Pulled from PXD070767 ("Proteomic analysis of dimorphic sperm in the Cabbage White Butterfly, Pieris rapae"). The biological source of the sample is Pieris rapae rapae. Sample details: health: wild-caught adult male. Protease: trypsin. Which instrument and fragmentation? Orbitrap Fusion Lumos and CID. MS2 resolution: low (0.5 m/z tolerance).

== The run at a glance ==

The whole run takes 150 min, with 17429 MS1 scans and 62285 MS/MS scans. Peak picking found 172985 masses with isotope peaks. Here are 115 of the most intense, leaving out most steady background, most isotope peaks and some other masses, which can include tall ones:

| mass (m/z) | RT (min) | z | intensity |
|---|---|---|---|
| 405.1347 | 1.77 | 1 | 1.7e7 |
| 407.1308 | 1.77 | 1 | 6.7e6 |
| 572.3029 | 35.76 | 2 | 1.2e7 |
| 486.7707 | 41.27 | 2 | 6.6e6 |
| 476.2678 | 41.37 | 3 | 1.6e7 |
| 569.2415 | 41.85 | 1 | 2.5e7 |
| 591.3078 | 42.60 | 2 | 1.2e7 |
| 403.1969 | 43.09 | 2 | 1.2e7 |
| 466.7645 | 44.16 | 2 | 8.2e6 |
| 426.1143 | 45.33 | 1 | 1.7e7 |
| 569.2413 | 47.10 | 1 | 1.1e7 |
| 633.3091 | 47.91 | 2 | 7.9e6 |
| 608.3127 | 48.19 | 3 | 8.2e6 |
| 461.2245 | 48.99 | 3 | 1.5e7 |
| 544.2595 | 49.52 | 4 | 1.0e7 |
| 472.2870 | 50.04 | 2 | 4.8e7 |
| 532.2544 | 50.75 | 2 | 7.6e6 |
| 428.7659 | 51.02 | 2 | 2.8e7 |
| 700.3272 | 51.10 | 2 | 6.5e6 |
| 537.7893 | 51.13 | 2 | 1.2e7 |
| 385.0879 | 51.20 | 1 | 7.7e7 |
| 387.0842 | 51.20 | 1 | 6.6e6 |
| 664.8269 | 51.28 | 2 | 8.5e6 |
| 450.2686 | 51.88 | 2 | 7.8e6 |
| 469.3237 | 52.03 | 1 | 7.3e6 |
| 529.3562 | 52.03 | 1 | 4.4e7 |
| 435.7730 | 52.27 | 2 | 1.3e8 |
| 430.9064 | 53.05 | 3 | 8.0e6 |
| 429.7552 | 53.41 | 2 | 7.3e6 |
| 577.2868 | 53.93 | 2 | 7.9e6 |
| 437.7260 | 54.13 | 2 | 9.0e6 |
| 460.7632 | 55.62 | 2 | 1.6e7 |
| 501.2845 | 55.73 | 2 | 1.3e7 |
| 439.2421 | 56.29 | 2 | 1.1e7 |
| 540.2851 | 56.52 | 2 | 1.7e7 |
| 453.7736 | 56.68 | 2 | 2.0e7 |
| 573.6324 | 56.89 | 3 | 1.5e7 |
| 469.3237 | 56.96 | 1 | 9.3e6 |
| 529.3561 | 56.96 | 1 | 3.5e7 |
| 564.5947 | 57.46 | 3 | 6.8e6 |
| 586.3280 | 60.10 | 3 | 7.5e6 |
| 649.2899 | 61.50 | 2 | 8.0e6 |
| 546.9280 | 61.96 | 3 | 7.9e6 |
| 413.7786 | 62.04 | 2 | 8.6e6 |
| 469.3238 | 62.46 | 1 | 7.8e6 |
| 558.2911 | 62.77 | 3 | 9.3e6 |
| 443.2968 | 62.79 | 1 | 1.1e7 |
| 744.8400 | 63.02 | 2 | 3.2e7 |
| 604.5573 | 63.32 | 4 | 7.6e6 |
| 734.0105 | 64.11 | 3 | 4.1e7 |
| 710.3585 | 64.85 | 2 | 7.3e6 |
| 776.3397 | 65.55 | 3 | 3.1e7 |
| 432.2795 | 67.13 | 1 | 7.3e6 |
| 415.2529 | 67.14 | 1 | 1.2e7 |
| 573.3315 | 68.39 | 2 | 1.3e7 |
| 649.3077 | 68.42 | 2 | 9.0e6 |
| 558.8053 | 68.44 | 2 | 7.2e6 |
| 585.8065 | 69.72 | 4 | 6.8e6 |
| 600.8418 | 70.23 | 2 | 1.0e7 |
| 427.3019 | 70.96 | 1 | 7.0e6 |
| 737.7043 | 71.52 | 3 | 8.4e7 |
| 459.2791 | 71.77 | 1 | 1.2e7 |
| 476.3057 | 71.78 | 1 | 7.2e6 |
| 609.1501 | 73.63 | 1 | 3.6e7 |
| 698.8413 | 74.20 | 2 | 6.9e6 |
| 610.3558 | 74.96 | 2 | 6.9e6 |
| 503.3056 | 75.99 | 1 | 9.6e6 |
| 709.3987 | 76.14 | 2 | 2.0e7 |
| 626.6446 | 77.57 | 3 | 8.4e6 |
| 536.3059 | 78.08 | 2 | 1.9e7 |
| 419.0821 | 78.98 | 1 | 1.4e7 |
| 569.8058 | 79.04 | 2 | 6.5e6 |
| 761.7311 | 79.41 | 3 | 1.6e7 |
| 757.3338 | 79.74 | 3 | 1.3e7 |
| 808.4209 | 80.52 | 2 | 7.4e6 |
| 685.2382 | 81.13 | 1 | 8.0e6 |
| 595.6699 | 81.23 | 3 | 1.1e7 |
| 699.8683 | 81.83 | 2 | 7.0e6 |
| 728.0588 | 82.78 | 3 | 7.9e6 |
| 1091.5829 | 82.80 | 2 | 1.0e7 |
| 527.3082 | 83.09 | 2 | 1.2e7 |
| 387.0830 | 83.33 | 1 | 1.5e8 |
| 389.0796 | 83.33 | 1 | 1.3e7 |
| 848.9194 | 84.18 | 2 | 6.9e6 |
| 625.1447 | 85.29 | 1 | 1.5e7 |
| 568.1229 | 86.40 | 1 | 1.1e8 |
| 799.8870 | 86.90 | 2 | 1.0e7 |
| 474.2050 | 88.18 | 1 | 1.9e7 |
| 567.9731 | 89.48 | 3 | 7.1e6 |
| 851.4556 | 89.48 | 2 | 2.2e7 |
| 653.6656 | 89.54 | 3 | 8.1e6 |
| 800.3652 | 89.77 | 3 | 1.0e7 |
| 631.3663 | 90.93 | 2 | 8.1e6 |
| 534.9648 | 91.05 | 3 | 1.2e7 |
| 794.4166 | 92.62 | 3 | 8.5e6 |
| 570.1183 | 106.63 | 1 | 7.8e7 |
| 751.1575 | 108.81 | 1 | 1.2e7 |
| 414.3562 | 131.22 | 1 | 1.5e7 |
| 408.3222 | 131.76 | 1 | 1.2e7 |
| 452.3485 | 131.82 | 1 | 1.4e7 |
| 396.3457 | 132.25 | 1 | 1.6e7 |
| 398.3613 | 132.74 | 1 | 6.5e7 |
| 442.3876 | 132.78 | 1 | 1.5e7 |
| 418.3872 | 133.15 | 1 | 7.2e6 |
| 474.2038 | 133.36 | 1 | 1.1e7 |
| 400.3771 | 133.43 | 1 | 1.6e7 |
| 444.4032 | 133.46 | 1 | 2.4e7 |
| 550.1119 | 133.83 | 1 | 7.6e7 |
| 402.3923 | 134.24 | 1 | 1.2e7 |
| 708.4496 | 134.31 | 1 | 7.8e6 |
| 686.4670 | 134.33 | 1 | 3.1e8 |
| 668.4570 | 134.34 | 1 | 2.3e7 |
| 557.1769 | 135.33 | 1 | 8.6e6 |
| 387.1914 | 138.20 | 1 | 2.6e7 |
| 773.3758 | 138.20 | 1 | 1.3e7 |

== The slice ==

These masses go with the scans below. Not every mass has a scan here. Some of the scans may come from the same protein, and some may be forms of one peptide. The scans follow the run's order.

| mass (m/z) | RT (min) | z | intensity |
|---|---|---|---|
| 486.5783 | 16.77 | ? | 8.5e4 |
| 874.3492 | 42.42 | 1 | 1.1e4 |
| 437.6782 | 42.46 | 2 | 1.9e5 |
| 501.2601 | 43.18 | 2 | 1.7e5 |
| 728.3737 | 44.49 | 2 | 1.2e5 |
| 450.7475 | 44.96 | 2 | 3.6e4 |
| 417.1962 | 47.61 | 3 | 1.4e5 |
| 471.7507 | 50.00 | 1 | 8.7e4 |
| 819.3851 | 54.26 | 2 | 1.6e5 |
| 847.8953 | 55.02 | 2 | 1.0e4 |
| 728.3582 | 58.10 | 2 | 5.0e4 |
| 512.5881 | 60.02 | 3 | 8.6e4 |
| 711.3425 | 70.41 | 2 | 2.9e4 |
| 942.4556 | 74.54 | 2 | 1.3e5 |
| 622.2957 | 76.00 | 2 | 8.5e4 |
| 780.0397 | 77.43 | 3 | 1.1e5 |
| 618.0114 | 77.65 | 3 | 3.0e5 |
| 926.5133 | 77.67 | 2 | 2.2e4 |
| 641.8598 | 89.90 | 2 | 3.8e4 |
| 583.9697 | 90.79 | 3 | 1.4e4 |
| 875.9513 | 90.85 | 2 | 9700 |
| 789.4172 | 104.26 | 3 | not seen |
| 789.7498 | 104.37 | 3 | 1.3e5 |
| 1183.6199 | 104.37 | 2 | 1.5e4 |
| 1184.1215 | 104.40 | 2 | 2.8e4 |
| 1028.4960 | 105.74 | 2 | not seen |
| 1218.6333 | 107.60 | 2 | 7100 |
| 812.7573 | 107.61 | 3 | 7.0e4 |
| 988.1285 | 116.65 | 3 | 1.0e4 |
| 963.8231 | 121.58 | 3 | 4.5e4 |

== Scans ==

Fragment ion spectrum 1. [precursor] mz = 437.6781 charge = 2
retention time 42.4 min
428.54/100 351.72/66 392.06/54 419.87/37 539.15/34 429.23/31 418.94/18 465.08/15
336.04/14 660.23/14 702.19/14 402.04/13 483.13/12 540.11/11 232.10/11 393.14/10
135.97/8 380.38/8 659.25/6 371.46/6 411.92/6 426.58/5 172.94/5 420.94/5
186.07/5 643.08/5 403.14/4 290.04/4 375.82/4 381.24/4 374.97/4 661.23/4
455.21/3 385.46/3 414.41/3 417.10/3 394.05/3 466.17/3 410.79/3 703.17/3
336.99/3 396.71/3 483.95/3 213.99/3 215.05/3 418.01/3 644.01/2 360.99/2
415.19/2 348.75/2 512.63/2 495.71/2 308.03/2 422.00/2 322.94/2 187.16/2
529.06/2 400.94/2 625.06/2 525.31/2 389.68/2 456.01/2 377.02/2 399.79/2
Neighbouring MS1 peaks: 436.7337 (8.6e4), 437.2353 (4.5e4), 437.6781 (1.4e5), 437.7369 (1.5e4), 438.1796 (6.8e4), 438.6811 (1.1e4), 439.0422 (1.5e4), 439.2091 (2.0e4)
Suggested sequence: GDYFC[Carbamidomethyl]GR
Assignment confidence: 0.95
From: Uncharacterized protein (PMACD_LOCUS8440, A0A821T5C1, Pieris macdunnoughi)
Ions assigned:
  232.10 y2
  392.06 y3
  539.15 y4
  702.19 y5
  351.72 y5 2+
  172.94 b2
  336.04 b3
  483.13 b4
  643.08 b5
  465.08 b4-H2O
  308.03 a3
  428.54 precursor-H2O 2+
  135.97 imm(Y)
  393.14 y3 isotope
  466.17 b4-H2O isotope
  483.95 b4 isotope
  540.11 y4 isotope
  644.01 b5 isotope
  703.17 y5 isotope

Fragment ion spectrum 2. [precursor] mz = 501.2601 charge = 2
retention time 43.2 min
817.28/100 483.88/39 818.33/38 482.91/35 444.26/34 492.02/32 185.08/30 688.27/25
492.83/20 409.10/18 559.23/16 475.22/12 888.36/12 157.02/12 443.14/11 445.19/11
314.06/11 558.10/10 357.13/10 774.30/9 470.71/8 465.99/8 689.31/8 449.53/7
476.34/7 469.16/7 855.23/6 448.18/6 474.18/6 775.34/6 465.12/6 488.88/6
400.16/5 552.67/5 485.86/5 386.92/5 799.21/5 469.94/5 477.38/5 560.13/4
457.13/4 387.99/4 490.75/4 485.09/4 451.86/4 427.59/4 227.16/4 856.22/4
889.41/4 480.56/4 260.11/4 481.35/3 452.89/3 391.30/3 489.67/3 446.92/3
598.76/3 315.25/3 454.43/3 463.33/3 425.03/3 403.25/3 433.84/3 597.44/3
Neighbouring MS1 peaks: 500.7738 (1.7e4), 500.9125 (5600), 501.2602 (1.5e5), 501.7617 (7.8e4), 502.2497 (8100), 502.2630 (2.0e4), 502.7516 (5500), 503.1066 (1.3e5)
Suggested sequence: LAEEDSPIK
Assignment confidence: 0.99
From: Protein disulfide-isomerase (PIBRA_LOCUS9212, A0A9P0TII2, Pieris brassicae)
Ions assigned:
  260.11 y2
  357.13 y3
  444.26 y4
  559.23 y5
  688.27 y6
  817.28 y7
  409.10 y7 2+
  888.36 y8
  185.08 b2
  314.06 b3
  443.14 b4
  558.10 b5
  799.21 y7-H2O
  425.03 b4-H2O
  157.02 a2
  492.02 precursor-H2O 2+
  445.19 y4 isotope
  560.13 y5 isotope
  689.31 y6 isotope
  818.33 y7 isotope
  889.41 y8 isotope

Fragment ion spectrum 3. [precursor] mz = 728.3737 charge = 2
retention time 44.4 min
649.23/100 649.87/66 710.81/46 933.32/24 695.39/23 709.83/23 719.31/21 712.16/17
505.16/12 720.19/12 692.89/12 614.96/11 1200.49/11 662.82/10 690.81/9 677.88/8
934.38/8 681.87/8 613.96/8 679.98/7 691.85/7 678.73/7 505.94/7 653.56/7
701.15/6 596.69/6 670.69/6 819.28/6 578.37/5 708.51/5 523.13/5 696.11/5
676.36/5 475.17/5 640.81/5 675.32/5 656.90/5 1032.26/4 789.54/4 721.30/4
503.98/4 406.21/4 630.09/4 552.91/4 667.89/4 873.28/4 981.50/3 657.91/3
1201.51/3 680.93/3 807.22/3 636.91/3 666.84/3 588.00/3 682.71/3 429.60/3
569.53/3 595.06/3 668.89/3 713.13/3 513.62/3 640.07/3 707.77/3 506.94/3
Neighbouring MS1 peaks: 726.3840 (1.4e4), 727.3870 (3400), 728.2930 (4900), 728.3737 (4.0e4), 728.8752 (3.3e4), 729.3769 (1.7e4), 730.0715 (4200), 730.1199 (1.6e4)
Suggested sequence: TGPPAVNVASSEQAK
Assignment confidence: 0.99
From: Protein disulfide-isomerase (PIBRA_LOCUS9212, A0A9P0TII2, Pieris brassicae)
Ions assigned:
  475.17 y4
  649.23 y6
  819.28 y8
  933.32 y9
  1200.49 y12
  677.88 y14 2+
  523.13 b6
  807.22 b9
  981.50 b11
  406.21 b5-H2O
  505.16 b6-H2O
  934.38 y9 isotope
  1201.51 y12 isotope

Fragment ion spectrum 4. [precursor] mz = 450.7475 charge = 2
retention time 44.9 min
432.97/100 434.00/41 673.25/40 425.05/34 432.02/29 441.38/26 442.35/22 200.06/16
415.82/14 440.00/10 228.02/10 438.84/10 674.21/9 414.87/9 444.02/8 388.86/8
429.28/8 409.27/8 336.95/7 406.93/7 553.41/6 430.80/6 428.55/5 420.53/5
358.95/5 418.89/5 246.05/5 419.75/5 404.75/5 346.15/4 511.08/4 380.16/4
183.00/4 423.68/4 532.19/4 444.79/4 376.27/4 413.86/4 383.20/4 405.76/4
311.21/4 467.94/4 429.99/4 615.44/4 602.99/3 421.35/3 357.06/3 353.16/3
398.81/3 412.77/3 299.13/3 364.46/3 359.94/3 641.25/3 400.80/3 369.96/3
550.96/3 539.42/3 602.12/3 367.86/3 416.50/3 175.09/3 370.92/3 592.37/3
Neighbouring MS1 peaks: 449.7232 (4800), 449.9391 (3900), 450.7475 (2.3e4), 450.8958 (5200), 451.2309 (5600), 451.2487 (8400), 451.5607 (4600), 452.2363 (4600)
Suggested sequence: NIANEIAR
Assignment confidence: 0.45
From: Cilia- and flagella-associated protein 206 (PMACD_LOCUS6000, A0A821R9C2, Pieris macdunnoughi), if the peptide is right
Ions assigned:
  175.09 y1
  246.05 y2
  673.25 y6
  228.02 b2
  299.13 b3
  200.06 a2
  674.21 y6 isotope

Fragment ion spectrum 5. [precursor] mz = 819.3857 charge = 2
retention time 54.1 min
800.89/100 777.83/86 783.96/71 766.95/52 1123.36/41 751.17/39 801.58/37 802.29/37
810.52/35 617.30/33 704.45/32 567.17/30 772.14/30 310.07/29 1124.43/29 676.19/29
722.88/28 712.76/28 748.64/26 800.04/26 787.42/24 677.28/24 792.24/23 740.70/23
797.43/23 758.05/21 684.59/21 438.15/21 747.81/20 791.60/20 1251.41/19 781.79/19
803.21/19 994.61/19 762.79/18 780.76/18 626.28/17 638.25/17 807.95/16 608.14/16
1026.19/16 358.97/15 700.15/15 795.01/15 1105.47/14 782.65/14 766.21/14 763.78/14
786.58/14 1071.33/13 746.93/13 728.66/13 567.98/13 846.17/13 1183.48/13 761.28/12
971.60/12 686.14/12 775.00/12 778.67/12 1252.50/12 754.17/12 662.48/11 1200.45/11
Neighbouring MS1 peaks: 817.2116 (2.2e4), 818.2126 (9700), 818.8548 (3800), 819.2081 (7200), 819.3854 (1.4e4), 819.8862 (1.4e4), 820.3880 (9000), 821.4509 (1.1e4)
Suggested sequence: VDATQEQDLAEQYK
Assignment confidence: 0.99
From: Protein disulfide-isomerase (PIBRA_LOCUS9212, A0A9P0TII2, Pieris brassicae)
Ions assigned:
  310.07 y2
  438.15 y3
  567.17 y4
  638.25 y5
  751.17 y6
  1123.36 y9
  1251.41 y10
  772.14 b7
  1071.33 b10
  1200.45 b11
  617.30 y10-H2O 2+
  754.17 b7-H2O
  358.97 a4
  626.28 y10 2+ or b6-H2O
  810.52 precursor-H2O 2+
  567.98 y4 isotope
  1124.43 y9 isotope
  1252.50 y10 isotope

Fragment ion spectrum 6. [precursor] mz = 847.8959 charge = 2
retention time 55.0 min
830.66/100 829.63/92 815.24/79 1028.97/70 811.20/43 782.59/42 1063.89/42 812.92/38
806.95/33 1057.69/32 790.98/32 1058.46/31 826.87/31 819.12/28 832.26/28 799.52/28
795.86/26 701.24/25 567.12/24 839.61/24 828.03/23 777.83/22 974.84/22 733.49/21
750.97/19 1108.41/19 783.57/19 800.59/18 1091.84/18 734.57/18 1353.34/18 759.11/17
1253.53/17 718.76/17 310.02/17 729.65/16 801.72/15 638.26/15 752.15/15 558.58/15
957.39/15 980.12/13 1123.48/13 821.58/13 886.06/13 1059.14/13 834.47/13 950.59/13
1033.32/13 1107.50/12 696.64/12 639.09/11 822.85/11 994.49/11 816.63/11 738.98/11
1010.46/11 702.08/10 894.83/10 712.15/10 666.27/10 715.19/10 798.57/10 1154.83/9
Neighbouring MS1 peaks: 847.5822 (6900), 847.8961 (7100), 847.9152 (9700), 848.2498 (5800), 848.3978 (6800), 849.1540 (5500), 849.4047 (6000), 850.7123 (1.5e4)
Against scan 5, the neutral mass is about 57.02 Da heavier. Recurring here: that scan's y2, y4, y5 and y9.
Suggested sequence: [Carbamidomethyl]-VDATQEQDLAEQYK
Assignment confidence: 0.60
From: Protein disulfide-isomerase (PIBRA_LOCUS9212, A0A9P0TII2, Pieris brassicae), if the peptide is right
Ions assigned:
  310.02 y2
  567.12 y4
  638.26 y5
  994.49 y8
  1123.48 y9
  701.24 b6
  811.20 b7-H2O
  702.08 b6 isotope

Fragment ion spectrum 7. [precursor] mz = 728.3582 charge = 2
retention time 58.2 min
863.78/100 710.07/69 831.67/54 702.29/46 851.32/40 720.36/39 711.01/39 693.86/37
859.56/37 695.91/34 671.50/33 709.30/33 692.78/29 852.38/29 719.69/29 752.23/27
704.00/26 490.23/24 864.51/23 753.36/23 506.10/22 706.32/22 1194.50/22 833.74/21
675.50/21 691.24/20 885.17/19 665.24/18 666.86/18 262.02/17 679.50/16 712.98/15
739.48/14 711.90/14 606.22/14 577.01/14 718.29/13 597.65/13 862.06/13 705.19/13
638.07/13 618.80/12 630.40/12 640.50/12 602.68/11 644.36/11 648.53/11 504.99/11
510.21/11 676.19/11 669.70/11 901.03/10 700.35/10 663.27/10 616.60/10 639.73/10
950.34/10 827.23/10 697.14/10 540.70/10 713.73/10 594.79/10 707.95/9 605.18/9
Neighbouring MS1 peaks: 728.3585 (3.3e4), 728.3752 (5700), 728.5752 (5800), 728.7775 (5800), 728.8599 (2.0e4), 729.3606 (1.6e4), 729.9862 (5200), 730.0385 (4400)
Suggested sequence: NFDEVVFDTNKK
Assignment confidence: 0.99
From: Protein disulfide-isomerase (PIBRA_LOCUS9212, A0A9P0TII2, Pieris brassicae)
Ions assigned:
  490.23 y4
  752.23 y6
  950.34 y8
  1194.50 y10
  671.50 y11 2+
  262.02 b2
  506.10 b4
  605.18 b5 or y5
  851.32 y7 or b7

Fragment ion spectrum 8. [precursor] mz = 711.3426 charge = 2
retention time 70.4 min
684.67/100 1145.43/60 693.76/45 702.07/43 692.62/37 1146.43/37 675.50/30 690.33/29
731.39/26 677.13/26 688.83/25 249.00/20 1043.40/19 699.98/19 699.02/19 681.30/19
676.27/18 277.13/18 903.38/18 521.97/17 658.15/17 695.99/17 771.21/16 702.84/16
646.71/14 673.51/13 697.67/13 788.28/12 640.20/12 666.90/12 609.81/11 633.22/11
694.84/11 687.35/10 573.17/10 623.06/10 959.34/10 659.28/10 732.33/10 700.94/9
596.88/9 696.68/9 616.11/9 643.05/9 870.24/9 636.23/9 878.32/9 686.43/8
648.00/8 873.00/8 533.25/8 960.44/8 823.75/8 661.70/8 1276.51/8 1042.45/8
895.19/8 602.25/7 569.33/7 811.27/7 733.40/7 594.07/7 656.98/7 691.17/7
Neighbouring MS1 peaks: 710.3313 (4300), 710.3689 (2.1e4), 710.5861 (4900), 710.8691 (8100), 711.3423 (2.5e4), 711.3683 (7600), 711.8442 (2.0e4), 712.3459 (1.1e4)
Suggested sequence: FEGEDLNEDILK
Assignment confidence: 0.90
From: Protein disulfide-isomerase (PIBRA_LOCUS9212, A0A9P0TII2, Pieris brassicae)
Ions assigned:
  731.39 y6
  959.34 y8
  1145.43 y10
  277.13 b2
  788.28 b7-NH3
  249.00 a2
  702.07 precursor-H2O 2+
  732.33 y6 isotope
  1146.43 y10 isotope

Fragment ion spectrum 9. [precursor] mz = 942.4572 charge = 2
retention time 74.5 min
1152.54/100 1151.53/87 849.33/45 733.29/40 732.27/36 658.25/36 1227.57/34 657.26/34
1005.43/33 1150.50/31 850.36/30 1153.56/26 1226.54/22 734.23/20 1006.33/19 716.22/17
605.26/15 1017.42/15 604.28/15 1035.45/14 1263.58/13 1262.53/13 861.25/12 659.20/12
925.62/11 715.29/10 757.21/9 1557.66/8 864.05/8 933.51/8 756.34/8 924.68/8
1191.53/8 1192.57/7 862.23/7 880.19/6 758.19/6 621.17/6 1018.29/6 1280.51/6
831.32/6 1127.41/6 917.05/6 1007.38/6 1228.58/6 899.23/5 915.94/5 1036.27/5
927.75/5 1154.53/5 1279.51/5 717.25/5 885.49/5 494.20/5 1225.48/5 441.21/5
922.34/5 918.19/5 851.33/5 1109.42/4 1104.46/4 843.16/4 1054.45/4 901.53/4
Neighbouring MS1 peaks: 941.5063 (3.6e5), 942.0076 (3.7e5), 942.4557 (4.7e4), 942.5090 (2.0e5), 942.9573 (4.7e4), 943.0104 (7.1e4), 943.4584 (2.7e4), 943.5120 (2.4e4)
Suggested sequence: no peptide assigned

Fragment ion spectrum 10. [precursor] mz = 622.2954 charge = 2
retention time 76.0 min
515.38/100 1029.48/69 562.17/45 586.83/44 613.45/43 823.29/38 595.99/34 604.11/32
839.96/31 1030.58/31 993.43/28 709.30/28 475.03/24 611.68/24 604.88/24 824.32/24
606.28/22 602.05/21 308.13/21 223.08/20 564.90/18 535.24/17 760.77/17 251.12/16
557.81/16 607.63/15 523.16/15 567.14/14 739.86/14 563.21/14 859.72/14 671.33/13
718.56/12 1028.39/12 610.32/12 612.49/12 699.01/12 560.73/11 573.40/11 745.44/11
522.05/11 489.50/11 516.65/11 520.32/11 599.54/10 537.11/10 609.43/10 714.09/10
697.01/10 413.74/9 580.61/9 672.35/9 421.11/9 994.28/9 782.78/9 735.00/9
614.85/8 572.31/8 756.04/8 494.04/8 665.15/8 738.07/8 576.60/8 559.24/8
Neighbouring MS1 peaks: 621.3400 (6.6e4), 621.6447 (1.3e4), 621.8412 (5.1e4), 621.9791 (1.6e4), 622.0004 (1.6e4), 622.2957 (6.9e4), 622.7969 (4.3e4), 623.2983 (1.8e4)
Suggested sequence: SYGLNFSWNR
Assignment confidence: 0.99
From: NADH dehydrogenase [ubiquinone] iron-sulfur protein 4, mitochondrial (PIBRA_LOCUS5913, A0A9P0TKR9, Pieris brassicae)
Ions assigned:
  562.17 y4
  709.30 y5
  823.29 y6
  993.43 y8
  251.12 b2
  308.13 b3
  421.11 b4
  535.24 b5
  223.08 a2
  613.45 precursor-H2O 2+
  563.21 y4 isotope
  824.32 y6 isotope
  994.28 y8 isotope

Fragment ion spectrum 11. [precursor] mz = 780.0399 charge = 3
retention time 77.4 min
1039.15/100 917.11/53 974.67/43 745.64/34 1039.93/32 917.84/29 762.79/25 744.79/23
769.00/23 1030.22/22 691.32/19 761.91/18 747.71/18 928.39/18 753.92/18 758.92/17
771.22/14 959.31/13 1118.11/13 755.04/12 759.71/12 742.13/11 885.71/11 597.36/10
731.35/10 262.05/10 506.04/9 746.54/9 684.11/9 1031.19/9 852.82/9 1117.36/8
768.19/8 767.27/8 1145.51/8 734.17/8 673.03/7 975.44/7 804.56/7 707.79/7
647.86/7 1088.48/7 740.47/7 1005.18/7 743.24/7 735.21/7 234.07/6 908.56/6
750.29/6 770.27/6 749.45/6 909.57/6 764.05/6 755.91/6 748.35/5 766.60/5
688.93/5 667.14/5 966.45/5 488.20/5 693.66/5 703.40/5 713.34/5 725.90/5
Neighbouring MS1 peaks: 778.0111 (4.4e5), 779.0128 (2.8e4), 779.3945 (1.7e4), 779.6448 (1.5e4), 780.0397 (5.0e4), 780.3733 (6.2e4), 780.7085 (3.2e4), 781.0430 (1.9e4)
Compared with scan 8, this peptide measures about 916.43 Da heavier. Shared peaks include that scan's y6, y8 and y10.
Suggested sequence: NFEDPSVKFEGEDLNEDILK
Assignment confidence: 0.99
From: Protein disulfide-isomerase (PIBRA_LOCUS9212, A0A9P0TII2, Pieris brassicae)
Ions assigned:
  488.20 y4
  731.35 y6
  959.31 y8
  1088.48 y9
  1145.51 y10
  917.11 y16 2+
  974.67 y17 2+
  1039.15 y18 2+
  742.13 y19 3+
  262.05 b2
  506.04 b4
  597.36 b10 2+
  747.71 b13 2+
  804.56 b14 2+
  713.34 y6-H2O
  771.22 b7-H2O
  234.07 a2
  852.82 b15-NH3 2+ or b15-H2O 2+

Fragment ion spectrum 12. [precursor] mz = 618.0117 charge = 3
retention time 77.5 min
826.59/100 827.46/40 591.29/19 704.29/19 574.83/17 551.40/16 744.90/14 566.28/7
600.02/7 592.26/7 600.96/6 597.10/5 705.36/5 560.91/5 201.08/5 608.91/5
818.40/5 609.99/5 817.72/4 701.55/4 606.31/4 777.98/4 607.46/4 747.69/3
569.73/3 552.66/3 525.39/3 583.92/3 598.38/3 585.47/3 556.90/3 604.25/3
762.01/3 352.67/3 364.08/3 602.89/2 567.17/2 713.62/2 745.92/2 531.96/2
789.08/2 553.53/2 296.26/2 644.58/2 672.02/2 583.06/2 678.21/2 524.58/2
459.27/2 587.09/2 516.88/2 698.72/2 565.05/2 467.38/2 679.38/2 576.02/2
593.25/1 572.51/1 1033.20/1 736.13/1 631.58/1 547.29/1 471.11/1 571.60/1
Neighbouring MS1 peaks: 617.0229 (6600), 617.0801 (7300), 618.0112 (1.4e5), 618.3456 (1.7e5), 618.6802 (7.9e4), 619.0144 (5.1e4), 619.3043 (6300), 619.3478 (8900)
Suggested sequence: SIYSNLKENVLPYIAK
Assignment confidence: 0.99
From: Uncharacterized protein (PMACD_LOCUS8440, A0A821T5C1, Pieris macdunnoughi)
Ions assigned:
  591.29 y5
  704.29 y6
  701.55 y12 2+
  744.90 y13 2+
  826.59 y14 2+
  551.40 y14 3+
  364.08 b3
  525.39 b9 2+
  574.83 b10 2+
  592.26 y5 isotope
  705.36 y6 isotope

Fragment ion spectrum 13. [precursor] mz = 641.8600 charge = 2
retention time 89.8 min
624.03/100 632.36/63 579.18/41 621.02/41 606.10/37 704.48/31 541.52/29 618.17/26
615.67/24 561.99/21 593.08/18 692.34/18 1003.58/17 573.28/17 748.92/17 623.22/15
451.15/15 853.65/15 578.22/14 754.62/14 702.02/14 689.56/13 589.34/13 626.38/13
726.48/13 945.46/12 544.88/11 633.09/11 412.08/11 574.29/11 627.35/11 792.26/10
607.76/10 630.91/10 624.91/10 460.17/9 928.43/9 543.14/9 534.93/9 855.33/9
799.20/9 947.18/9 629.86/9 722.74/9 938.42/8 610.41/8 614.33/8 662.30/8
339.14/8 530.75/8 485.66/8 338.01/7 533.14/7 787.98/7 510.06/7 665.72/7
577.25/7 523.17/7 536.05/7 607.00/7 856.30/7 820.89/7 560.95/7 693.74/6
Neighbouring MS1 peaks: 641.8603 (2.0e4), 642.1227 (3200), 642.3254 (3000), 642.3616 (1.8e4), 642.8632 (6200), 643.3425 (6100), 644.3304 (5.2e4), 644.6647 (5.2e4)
Suggested sequence: SILNYLQLYR
Assignment confidence: 0.99
From: Uncharacterized protein (PMACD_LOCUS12327, A0A821VRT6, Pieris macdunnoughi)
Ions assigned:
  338.01 y2
  451.15 y3
  579.18 y4
  692.34 y5
  855.33 y6
  704.48 b6
  945.46 b8
  573.28 b5-H2O
  928.43 b8-NH3
  632.36 precursor-H2O 2+

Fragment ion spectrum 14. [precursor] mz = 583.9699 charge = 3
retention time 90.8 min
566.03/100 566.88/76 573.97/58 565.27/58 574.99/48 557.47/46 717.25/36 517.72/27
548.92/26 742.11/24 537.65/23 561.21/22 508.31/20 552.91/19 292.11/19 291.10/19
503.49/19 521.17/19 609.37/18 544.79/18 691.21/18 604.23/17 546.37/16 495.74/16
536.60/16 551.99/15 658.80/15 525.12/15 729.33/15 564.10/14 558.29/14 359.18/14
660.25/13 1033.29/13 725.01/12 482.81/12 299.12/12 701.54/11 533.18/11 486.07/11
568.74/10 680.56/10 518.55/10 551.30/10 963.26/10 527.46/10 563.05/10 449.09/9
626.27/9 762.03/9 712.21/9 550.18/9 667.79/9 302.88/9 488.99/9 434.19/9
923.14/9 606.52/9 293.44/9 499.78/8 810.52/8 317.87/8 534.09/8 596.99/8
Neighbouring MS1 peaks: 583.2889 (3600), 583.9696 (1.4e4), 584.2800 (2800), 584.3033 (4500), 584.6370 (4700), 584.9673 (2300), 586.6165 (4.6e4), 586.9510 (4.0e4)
Suggested sequence: AC[Carbamidomethyl]LSSLSNSLIAVMQR
Assignment confidence: 0.85
From: Cilia- and flagella-associated protein 206 (PMACD_LOCUS6000, A0A821R9C2, Pieris macdunnoughi)
Ions assigned:
  434.19 y3
  533.18 y4
  604.23 y5
  717.25 y6
  573.97 b11 2+
  609.37 b12 2+
  658.80 b13 2+

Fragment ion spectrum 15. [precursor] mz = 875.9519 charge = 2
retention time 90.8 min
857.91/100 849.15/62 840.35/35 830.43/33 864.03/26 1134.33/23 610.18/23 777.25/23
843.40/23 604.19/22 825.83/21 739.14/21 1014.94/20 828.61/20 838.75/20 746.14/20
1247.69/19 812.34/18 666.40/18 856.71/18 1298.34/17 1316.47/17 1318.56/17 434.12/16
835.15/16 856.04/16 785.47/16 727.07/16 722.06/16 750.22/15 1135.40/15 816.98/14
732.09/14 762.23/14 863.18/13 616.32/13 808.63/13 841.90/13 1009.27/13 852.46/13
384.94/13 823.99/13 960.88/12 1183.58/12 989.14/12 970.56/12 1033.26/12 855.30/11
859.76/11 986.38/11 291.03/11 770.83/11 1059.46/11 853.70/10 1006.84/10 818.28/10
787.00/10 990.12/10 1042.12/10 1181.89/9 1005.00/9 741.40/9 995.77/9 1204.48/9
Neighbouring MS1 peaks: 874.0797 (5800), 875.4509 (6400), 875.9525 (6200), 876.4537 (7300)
Suggested sequence: AC[Carbamidomethyl]LSSLSNSLIAVMQR via the M+1 peak
Assignment confidence: 0.40
From: Cilia- and flagella-associated protein 206 (PMACD_LOCUS6000, A0A821R9C2, Pieris macdunnoughi), if the peptide is right
Ions assigned:
  434.12 y3
  604.19 y5
  830.43 y7
  616.32 y11 2+
  1318.56 y12
  840.35 y15 2+
  812.34 y7-H2O

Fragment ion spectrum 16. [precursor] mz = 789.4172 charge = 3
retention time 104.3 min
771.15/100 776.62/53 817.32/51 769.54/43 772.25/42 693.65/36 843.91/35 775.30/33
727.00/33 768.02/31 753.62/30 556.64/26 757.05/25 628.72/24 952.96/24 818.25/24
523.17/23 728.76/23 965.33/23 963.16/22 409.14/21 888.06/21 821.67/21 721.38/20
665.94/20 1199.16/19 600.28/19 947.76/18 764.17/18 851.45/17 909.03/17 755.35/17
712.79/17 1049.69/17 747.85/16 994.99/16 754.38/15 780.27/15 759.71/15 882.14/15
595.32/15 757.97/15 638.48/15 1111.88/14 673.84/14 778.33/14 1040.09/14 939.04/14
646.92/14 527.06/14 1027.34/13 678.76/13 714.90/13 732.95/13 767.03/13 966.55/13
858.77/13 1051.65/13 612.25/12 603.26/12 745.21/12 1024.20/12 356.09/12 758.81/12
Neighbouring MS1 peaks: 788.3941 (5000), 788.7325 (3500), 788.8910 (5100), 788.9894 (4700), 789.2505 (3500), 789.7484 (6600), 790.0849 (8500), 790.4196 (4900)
Suggested sequence: ELIAANNVIIFGFFPDQTTQK
Assignment confidence: 0.90
From: Protein disulfide-isomerase (PIBRA_LOCUS9212, A0A9P0TII2, Pieris brassicae)
Ions assigned:
  817.32 y7
  714.90 y12 2+
  771.15 y13 2+
  356.09 b3
  612.25 b6
  1051.65 b10
  775.30 b14 2+
  595.32 b6-NH3
  818.25 y7 isotope

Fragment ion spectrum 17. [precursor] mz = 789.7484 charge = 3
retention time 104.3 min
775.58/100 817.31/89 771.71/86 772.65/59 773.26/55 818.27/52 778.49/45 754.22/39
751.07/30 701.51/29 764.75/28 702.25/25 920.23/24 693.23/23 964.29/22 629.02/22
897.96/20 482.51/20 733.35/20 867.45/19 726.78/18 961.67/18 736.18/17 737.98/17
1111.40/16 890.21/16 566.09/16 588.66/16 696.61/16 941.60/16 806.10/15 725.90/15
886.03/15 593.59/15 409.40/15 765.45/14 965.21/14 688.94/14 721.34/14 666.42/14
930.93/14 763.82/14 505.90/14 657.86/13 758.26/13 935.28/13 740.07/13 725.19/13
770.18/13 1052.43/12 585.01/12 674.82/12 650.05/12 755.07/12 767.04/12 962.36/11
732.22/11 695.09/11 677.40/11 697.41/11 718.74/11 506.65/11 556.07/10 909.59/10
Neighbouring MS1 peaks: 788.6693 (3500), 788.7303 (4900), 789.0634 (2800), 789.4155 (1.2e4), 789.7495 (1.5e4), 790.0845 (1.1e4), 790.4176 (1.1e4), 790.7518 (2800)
Suggested sequence: not identified

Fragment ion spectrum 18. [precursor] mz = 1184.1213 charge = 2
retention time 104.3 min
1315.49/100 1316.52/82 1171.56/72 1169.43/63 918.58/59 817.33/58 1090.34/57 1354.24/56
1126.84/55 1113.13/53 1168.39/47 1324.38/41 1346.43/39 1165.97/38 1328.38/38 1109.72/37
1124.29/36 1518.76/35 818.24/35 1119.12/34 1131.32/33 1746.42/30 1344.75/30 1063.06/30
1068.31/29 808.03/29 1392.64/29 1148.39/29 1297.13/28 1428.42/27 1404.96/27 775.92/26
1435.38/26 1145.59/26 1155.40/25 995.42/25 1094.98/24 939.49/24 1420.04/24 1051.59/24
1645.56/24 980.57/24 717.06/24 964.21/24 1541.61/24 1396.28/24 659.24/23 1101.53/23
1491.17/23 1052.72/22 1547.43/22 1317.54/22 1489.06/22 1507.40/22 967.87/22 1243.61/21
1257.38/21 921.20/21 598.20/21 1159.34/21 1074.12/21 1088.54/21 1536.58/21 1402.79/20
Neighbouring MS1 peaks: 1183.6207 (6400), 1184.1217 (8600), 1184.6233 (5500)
Suggested sequence: ELIAANNVIIFGFFPDQTTQK via the M+1 peak
Assignment confidence: 0.60
From: Protein disulfide-isomerase (PIBRA_LOCUS9212, A0A9P0TII2, Pieris brassicae), if the peptide is right
Ions assigned:
  817.33 y7
  964.21 y8
  1168.39 y10
  1315.49 y11
  1428.42 y12
  1541.61 y13
  1119.12 y20 2+
  1051.59 b10
  1402.79 b13
  921.20 b9-NH3
  818.24 y7 isotope
  1316.52 y11 isotope

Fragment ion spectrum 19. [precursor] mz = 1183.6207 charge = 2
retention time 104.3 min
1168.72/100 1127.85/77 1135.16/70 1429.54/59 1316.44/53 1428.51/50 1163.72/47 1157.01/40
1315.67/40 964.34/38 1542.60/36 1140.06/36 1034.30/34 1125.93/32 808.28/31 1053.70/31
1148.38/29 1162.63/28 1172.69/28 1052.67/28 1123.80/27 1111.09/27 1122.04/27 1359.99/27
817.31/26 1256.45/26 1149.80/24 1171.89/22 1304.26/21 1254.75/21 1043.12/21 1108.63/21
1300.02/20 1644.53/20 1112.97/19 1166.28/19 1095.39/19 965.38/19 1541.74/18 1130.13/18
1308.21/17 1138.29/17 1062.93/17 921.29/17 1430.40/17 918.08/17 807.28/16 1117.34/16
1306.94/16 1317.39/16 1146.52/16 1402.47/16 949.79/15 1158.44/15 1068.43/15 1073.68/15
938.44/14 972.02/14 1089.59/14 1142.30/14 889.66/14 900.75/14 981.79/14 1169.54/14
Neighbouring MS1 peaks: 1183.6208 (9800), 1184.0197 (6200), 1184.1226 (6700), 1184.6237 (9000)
Suggested sequence: ELIAANNVIIFGFFPDQTTQK
Assignment confidence: 0.90
From: Protein disulfide-isomerase (PIBRA_LOCUS9212, A0A9P0TII2, Pieris brassicae)
Ions assigned:
  817.31 y7
  964.34 y8
  1168.72 y10
  1315.67 y11
  1428.51 y12
  1541.74 y13
  938.44 b9
  807.28 b8-H2O
  808.28 b8-NH3
  921.29 b9-NH3
  965.38 y8 isotope
  1169.54 y10 isotope

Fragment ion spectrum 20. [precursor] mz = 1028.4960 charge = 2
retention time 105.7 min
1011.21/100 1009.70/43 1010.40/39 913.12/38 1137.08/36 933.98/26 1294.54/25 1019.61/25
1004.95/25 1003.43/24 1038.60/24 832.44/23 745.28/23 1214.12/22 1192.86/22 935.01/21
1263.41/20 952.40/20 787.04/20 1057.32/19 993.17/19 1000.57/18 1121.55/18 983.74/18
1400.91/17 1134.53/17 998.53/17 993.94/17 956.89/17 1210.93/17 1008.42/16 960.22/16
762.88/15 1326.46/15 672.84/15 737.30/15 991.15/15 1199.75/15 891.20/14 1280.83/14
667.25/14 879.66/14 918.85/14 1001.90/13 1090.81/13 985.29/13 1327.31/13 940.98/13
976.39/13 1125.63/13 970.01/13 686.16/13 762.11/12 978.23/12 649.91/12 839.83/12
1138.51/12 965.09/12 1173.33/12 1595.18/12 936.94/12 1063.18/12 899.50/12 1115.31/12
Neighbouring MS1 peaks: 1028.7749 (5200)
Suggested sequence: AKNKDVHAAEQAQSEAC[Carbamidomethyl]AK
Assignment confidence: 0.55
From: Sorting nexin (PIBRA_LOCUS12122, A0A9P0XJ18, Pieris brassicae), if the peptide is right
Ions assigned:
  1121.55 y10
  993.17 y18 2+
  1192.86 b11 or y11
  1019.61 precursor-H2O 2+

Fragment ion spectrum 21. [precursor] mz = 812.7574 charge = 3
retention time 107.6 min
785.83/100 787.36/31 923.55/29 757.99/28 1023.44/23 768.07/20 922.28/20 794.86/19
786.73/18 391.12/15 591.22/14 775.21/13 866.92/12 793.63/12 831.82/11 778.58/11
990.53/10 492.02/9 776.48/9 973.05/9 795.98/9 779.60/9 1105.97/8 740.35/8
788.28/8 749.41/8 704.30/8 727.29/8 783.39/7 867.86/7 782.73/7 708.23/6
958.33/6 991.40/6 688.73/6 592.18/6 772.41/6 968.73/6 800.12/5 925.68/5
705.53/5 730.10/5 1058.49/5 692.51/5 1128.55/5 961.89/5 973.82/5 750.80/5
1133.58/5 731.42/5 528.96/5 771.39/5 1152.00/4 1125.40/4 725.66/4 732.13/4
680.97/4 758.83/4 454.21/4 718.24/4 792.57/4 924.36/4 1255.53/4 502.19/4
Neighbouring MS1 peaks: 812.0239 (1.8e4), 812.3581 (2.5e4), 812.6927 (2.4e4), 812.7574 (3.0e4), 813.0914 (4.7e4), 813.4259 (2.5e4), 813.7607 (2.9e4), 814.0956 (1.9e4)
Suggested sequence: AVAFLNTAGLVDDQVFAIVTDEK
Assignment confidence: 0.99
From: a variant or close relative of Protein disulfide-isomerase (PIBRA_LOCUS9212, A0A9P0TII2, Pieris brassicae)
Ions assigned:
  391.12 y3
  492.02 y4
  591.22 y5
  704.30 y6
  775.21 y7
  922.28 y8
  740.35 y13 2+
  1133.58 y21 2+
  502.19 b5
  958.33 b10
  708.23 b14 2+
  757.99 b15 2+
  831.82 b16 2+
  866.92 b17 2+
  923.55 b18 2+
  973.05 b19 2+
  1023.44 b20 2+
  787.36 y14-H2O 2+
  592.18 y5 isotope

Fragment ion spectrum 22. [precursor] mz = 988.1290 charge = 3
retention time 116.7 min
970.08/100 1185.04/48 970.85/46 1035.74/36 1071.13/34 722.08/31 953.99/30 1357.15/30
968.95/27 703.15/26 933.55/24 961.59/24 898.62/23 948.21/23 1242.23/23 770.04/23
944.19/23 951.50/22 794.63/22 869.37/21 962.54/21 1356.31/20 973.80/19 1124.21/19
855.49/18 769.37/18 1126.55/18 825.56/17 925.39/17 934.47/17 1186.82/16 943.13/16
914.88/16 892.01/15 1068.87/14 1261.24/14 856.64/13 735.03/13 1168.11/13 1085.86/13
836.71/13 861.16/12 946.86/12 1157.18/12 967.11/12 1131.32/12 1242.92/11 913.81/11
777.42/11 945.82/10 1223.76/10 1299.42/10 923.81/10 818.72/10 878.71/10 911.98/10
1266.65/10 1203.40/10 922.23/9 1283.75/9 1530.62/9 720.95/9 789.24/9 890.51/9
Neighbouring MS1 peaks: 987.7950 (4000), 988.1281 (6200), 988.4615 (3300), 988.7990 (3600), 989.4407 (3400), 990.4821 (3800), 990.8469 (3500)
Suggested sequence: SYNDLDLAYFIELLDTEINEHDYR via the M+1 peak
Assignment confidence: 0.55
From: Uncharacterized protein (PMACD_LOCUS12327, A0A821VRT6, Pieris macdunnoughi), if the peptide is right
Ions assigned:
  953.99 y15 2+
  1035.74 y16 2+
  1071.13 y17 2+
  1185.04 y19 2+
  1299.42 y21 2+
  1356.31 y22 2+
  944.19 b16 2+
  1186.82 b20 2+

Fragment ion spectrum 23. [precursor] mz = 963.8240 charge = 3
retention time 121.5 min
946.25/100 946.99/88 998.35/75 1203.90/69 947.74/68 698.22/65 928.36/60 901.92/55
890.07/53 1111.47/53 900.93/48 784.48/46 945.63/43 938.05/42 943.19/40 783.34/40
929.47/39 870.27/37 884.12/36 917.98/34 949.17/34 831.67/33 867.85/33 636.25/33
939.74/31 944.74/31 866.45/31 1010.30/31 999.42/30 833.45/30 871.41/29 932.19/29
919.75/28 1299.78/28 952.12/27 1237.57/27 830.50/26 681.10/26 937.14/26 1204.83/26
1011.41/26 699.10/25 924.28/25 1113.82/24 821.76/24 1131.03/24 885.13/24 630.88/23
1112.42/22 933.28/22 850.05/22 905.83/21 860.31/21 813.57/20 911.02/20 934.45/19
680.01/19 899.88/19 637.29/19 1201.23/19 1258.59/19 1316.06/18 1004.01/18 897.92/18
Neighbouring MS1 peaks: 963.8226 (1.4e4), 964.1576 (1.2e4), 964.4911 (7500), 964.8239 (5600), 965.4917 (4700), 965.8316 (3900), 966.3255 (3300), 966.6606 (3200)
Suggested sequence: YKPASNELTANAIEEFIQSFFAGTLK
Assignment confidence: 0.90
From: Protein disulfide-isomerase (PIBRA_LOCUS9212, A0A9P0TII2, Pieris brassicae)
Ions assigned:
  636.25 y6
  783.34 y7
  870.27 y8
  998.35 y9
  1111.47 y10
  1258.59 y11
  943.19 y17 2+
  1299.78 y24 2+
  630.88 b12 2+
  890.07 b16 2+
  946.25 b17 2+
  1010.30 b18 2+
  1201.23 b21 2+
  1316.06 b24 2+
  999.42 y9 isotope
  1112.42 y10 isotope

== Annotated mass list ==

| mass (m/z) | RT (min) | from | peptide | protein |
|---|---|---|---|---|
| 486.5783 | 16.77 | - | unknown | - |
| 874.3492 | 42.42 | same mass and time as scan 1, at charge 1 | GDYFC[Carbamidomethyl]GR | Uncharacterized protein (A0A821T5C1) |
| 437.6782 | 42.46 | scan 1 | GDYFC[Carbamidomethyl]GR | Uncharacterized protein (A0A821T5C1) |
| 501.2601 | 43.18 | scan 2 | LAEEDSPIK | Protein disulfide-isomerase (A0A9P0TII2) |
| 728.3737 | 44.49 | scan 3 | TGPPAVNVASSEQAK | Protein disulfide-isomerase (A0A9P0TII2) |
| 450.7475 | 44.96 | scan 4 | NIANEIAR (only a guess) | Cilia- and flagella-associated protein 206 (A0A821R9C2), if the peptide is right |
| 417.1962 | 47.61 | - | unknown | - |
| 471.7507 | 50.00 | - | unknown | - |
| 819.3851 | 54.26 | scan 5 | VDATQEQDLAEQYK | Protein disulfide-isomerase (A0A9P0TII2) |
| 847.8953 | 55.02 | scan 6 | [Carbamidomethyl]-VDATQEQDLAEQYK (uncertain) | Protein disulfide-isomerase (A0A9P0TII2), if the peptide is right |
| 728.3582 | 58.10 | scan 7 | NFDEVVFDTNKK | Protein disulfide-isomerase (A0A9P0TII2) |
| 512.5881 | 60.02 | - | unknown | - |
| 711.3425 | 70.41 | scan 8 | FEGEDLNEDILK | Protein disulfide-isomerase (A0A9P0TII2) |
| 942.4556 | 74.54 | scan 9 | unknown | - |
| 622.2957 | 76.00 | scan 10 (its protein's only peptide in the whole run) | SYGLNFSWNR | NADH dehydrogenase [ubiquinone] iron-sulfur protein 4, mitochondrial (A0A9P0TKR9) (rests on one peptide) |
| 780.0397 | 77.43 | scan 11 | NFEDPSVKFEGEDLNEDILK | Protein disulfide-isomerase (A0A9P0TII2) |
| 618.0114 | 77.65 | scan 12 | SIYSNLKENVLPYIAK | Uncharacterized protein (A0A821T5C1) |
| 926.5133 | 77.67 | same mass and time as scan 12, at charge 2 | SIYSNLKENVLPYIAK | Uncharacterized protein (A0A821T5C1) |
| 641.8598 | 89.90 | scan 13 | SILNYLQLYR | Uncharacterized protein (A0A821VRT6) |
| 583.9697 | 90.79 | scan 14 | AC[Carbamidomethyl]LSSLSNSLIAVMQR | Cilia- and flagella-associated protein 206 (A0A821R9C2) |
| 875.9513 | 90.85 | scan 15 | AC[Carbamidomethyl]LSSLSNSLIAVMQR via the M+1 peak (only a guess) | Cilia- and flagella-associated protein 206 (A0A821R9C2), if the peptide is right |
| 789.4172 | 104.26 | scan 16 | ELIAANNVIIFGFFPDQTTQK | Protein disulfide-isomerase (A0A9P0TII2) |
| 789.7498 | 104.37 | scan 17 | unknown | - |
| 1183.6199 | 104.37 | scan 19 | ELIAANNVIIFGFFPDQTTQK | Protein disulfide-isomerase (A0A9P0TII2) |
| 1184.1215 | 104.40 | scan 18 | ELIAANNVIIFGFFPDQTTQK via the M+1 peak (uncertain) | Protein disulfide-isomerase (A0A9P0TII2), if the peptide is right |
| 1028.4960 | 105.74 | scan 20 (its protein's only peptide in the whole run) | AKNKDVHAAEQAQSEAC[Carbamidomethyl]AK (uncertain) | Sorting nexin (A0A9P0XJ18), if the peptide is right (rests on one peptide) |
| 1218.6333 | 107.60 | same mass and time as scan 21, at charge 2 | AVAFLNTAGLVDDQVFAIVTDEK | a variant or close relative of Protein disulfide-isomerase (A0A9P0TII2) |
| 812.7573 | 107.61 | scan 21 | AVAFLNTAGLVDDQVFAIVTDEK | a variant or close relative of Protein disulfide-isomerase (A0A9P0TII2) |
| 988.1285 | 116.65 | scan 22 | SYNDLDLAYFIELLDTEINEHDYR via the M+1 peak (uncertain) | Uncharacterized protein (A0A821VRT6), if the peptide is right |
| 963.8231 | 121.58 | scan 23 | YKPASNELTANAIEEFIQSFFAGTLK | Protein disulfide-isomerase (A0A9P0TII2) |

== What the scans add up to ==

- Scans 1 and 12: 2 peptides of Uncharacterized protein (PMACD_LOCUS8440, A0A821T5C1, Pieris macdunnoughi). These scans cover residues 20-35 and 191-197 of its 402 residues.
- Scans 2, 3, 5, 7, 8, 11, 16, 19, 21 and 23: 9 peptides of Protein disulfide-isomerase (PIBRA_LOCUS9212, A0A9P0TII2, Pieris brassicae) or of its close relatives. Scans 6 and 18 may belong here too.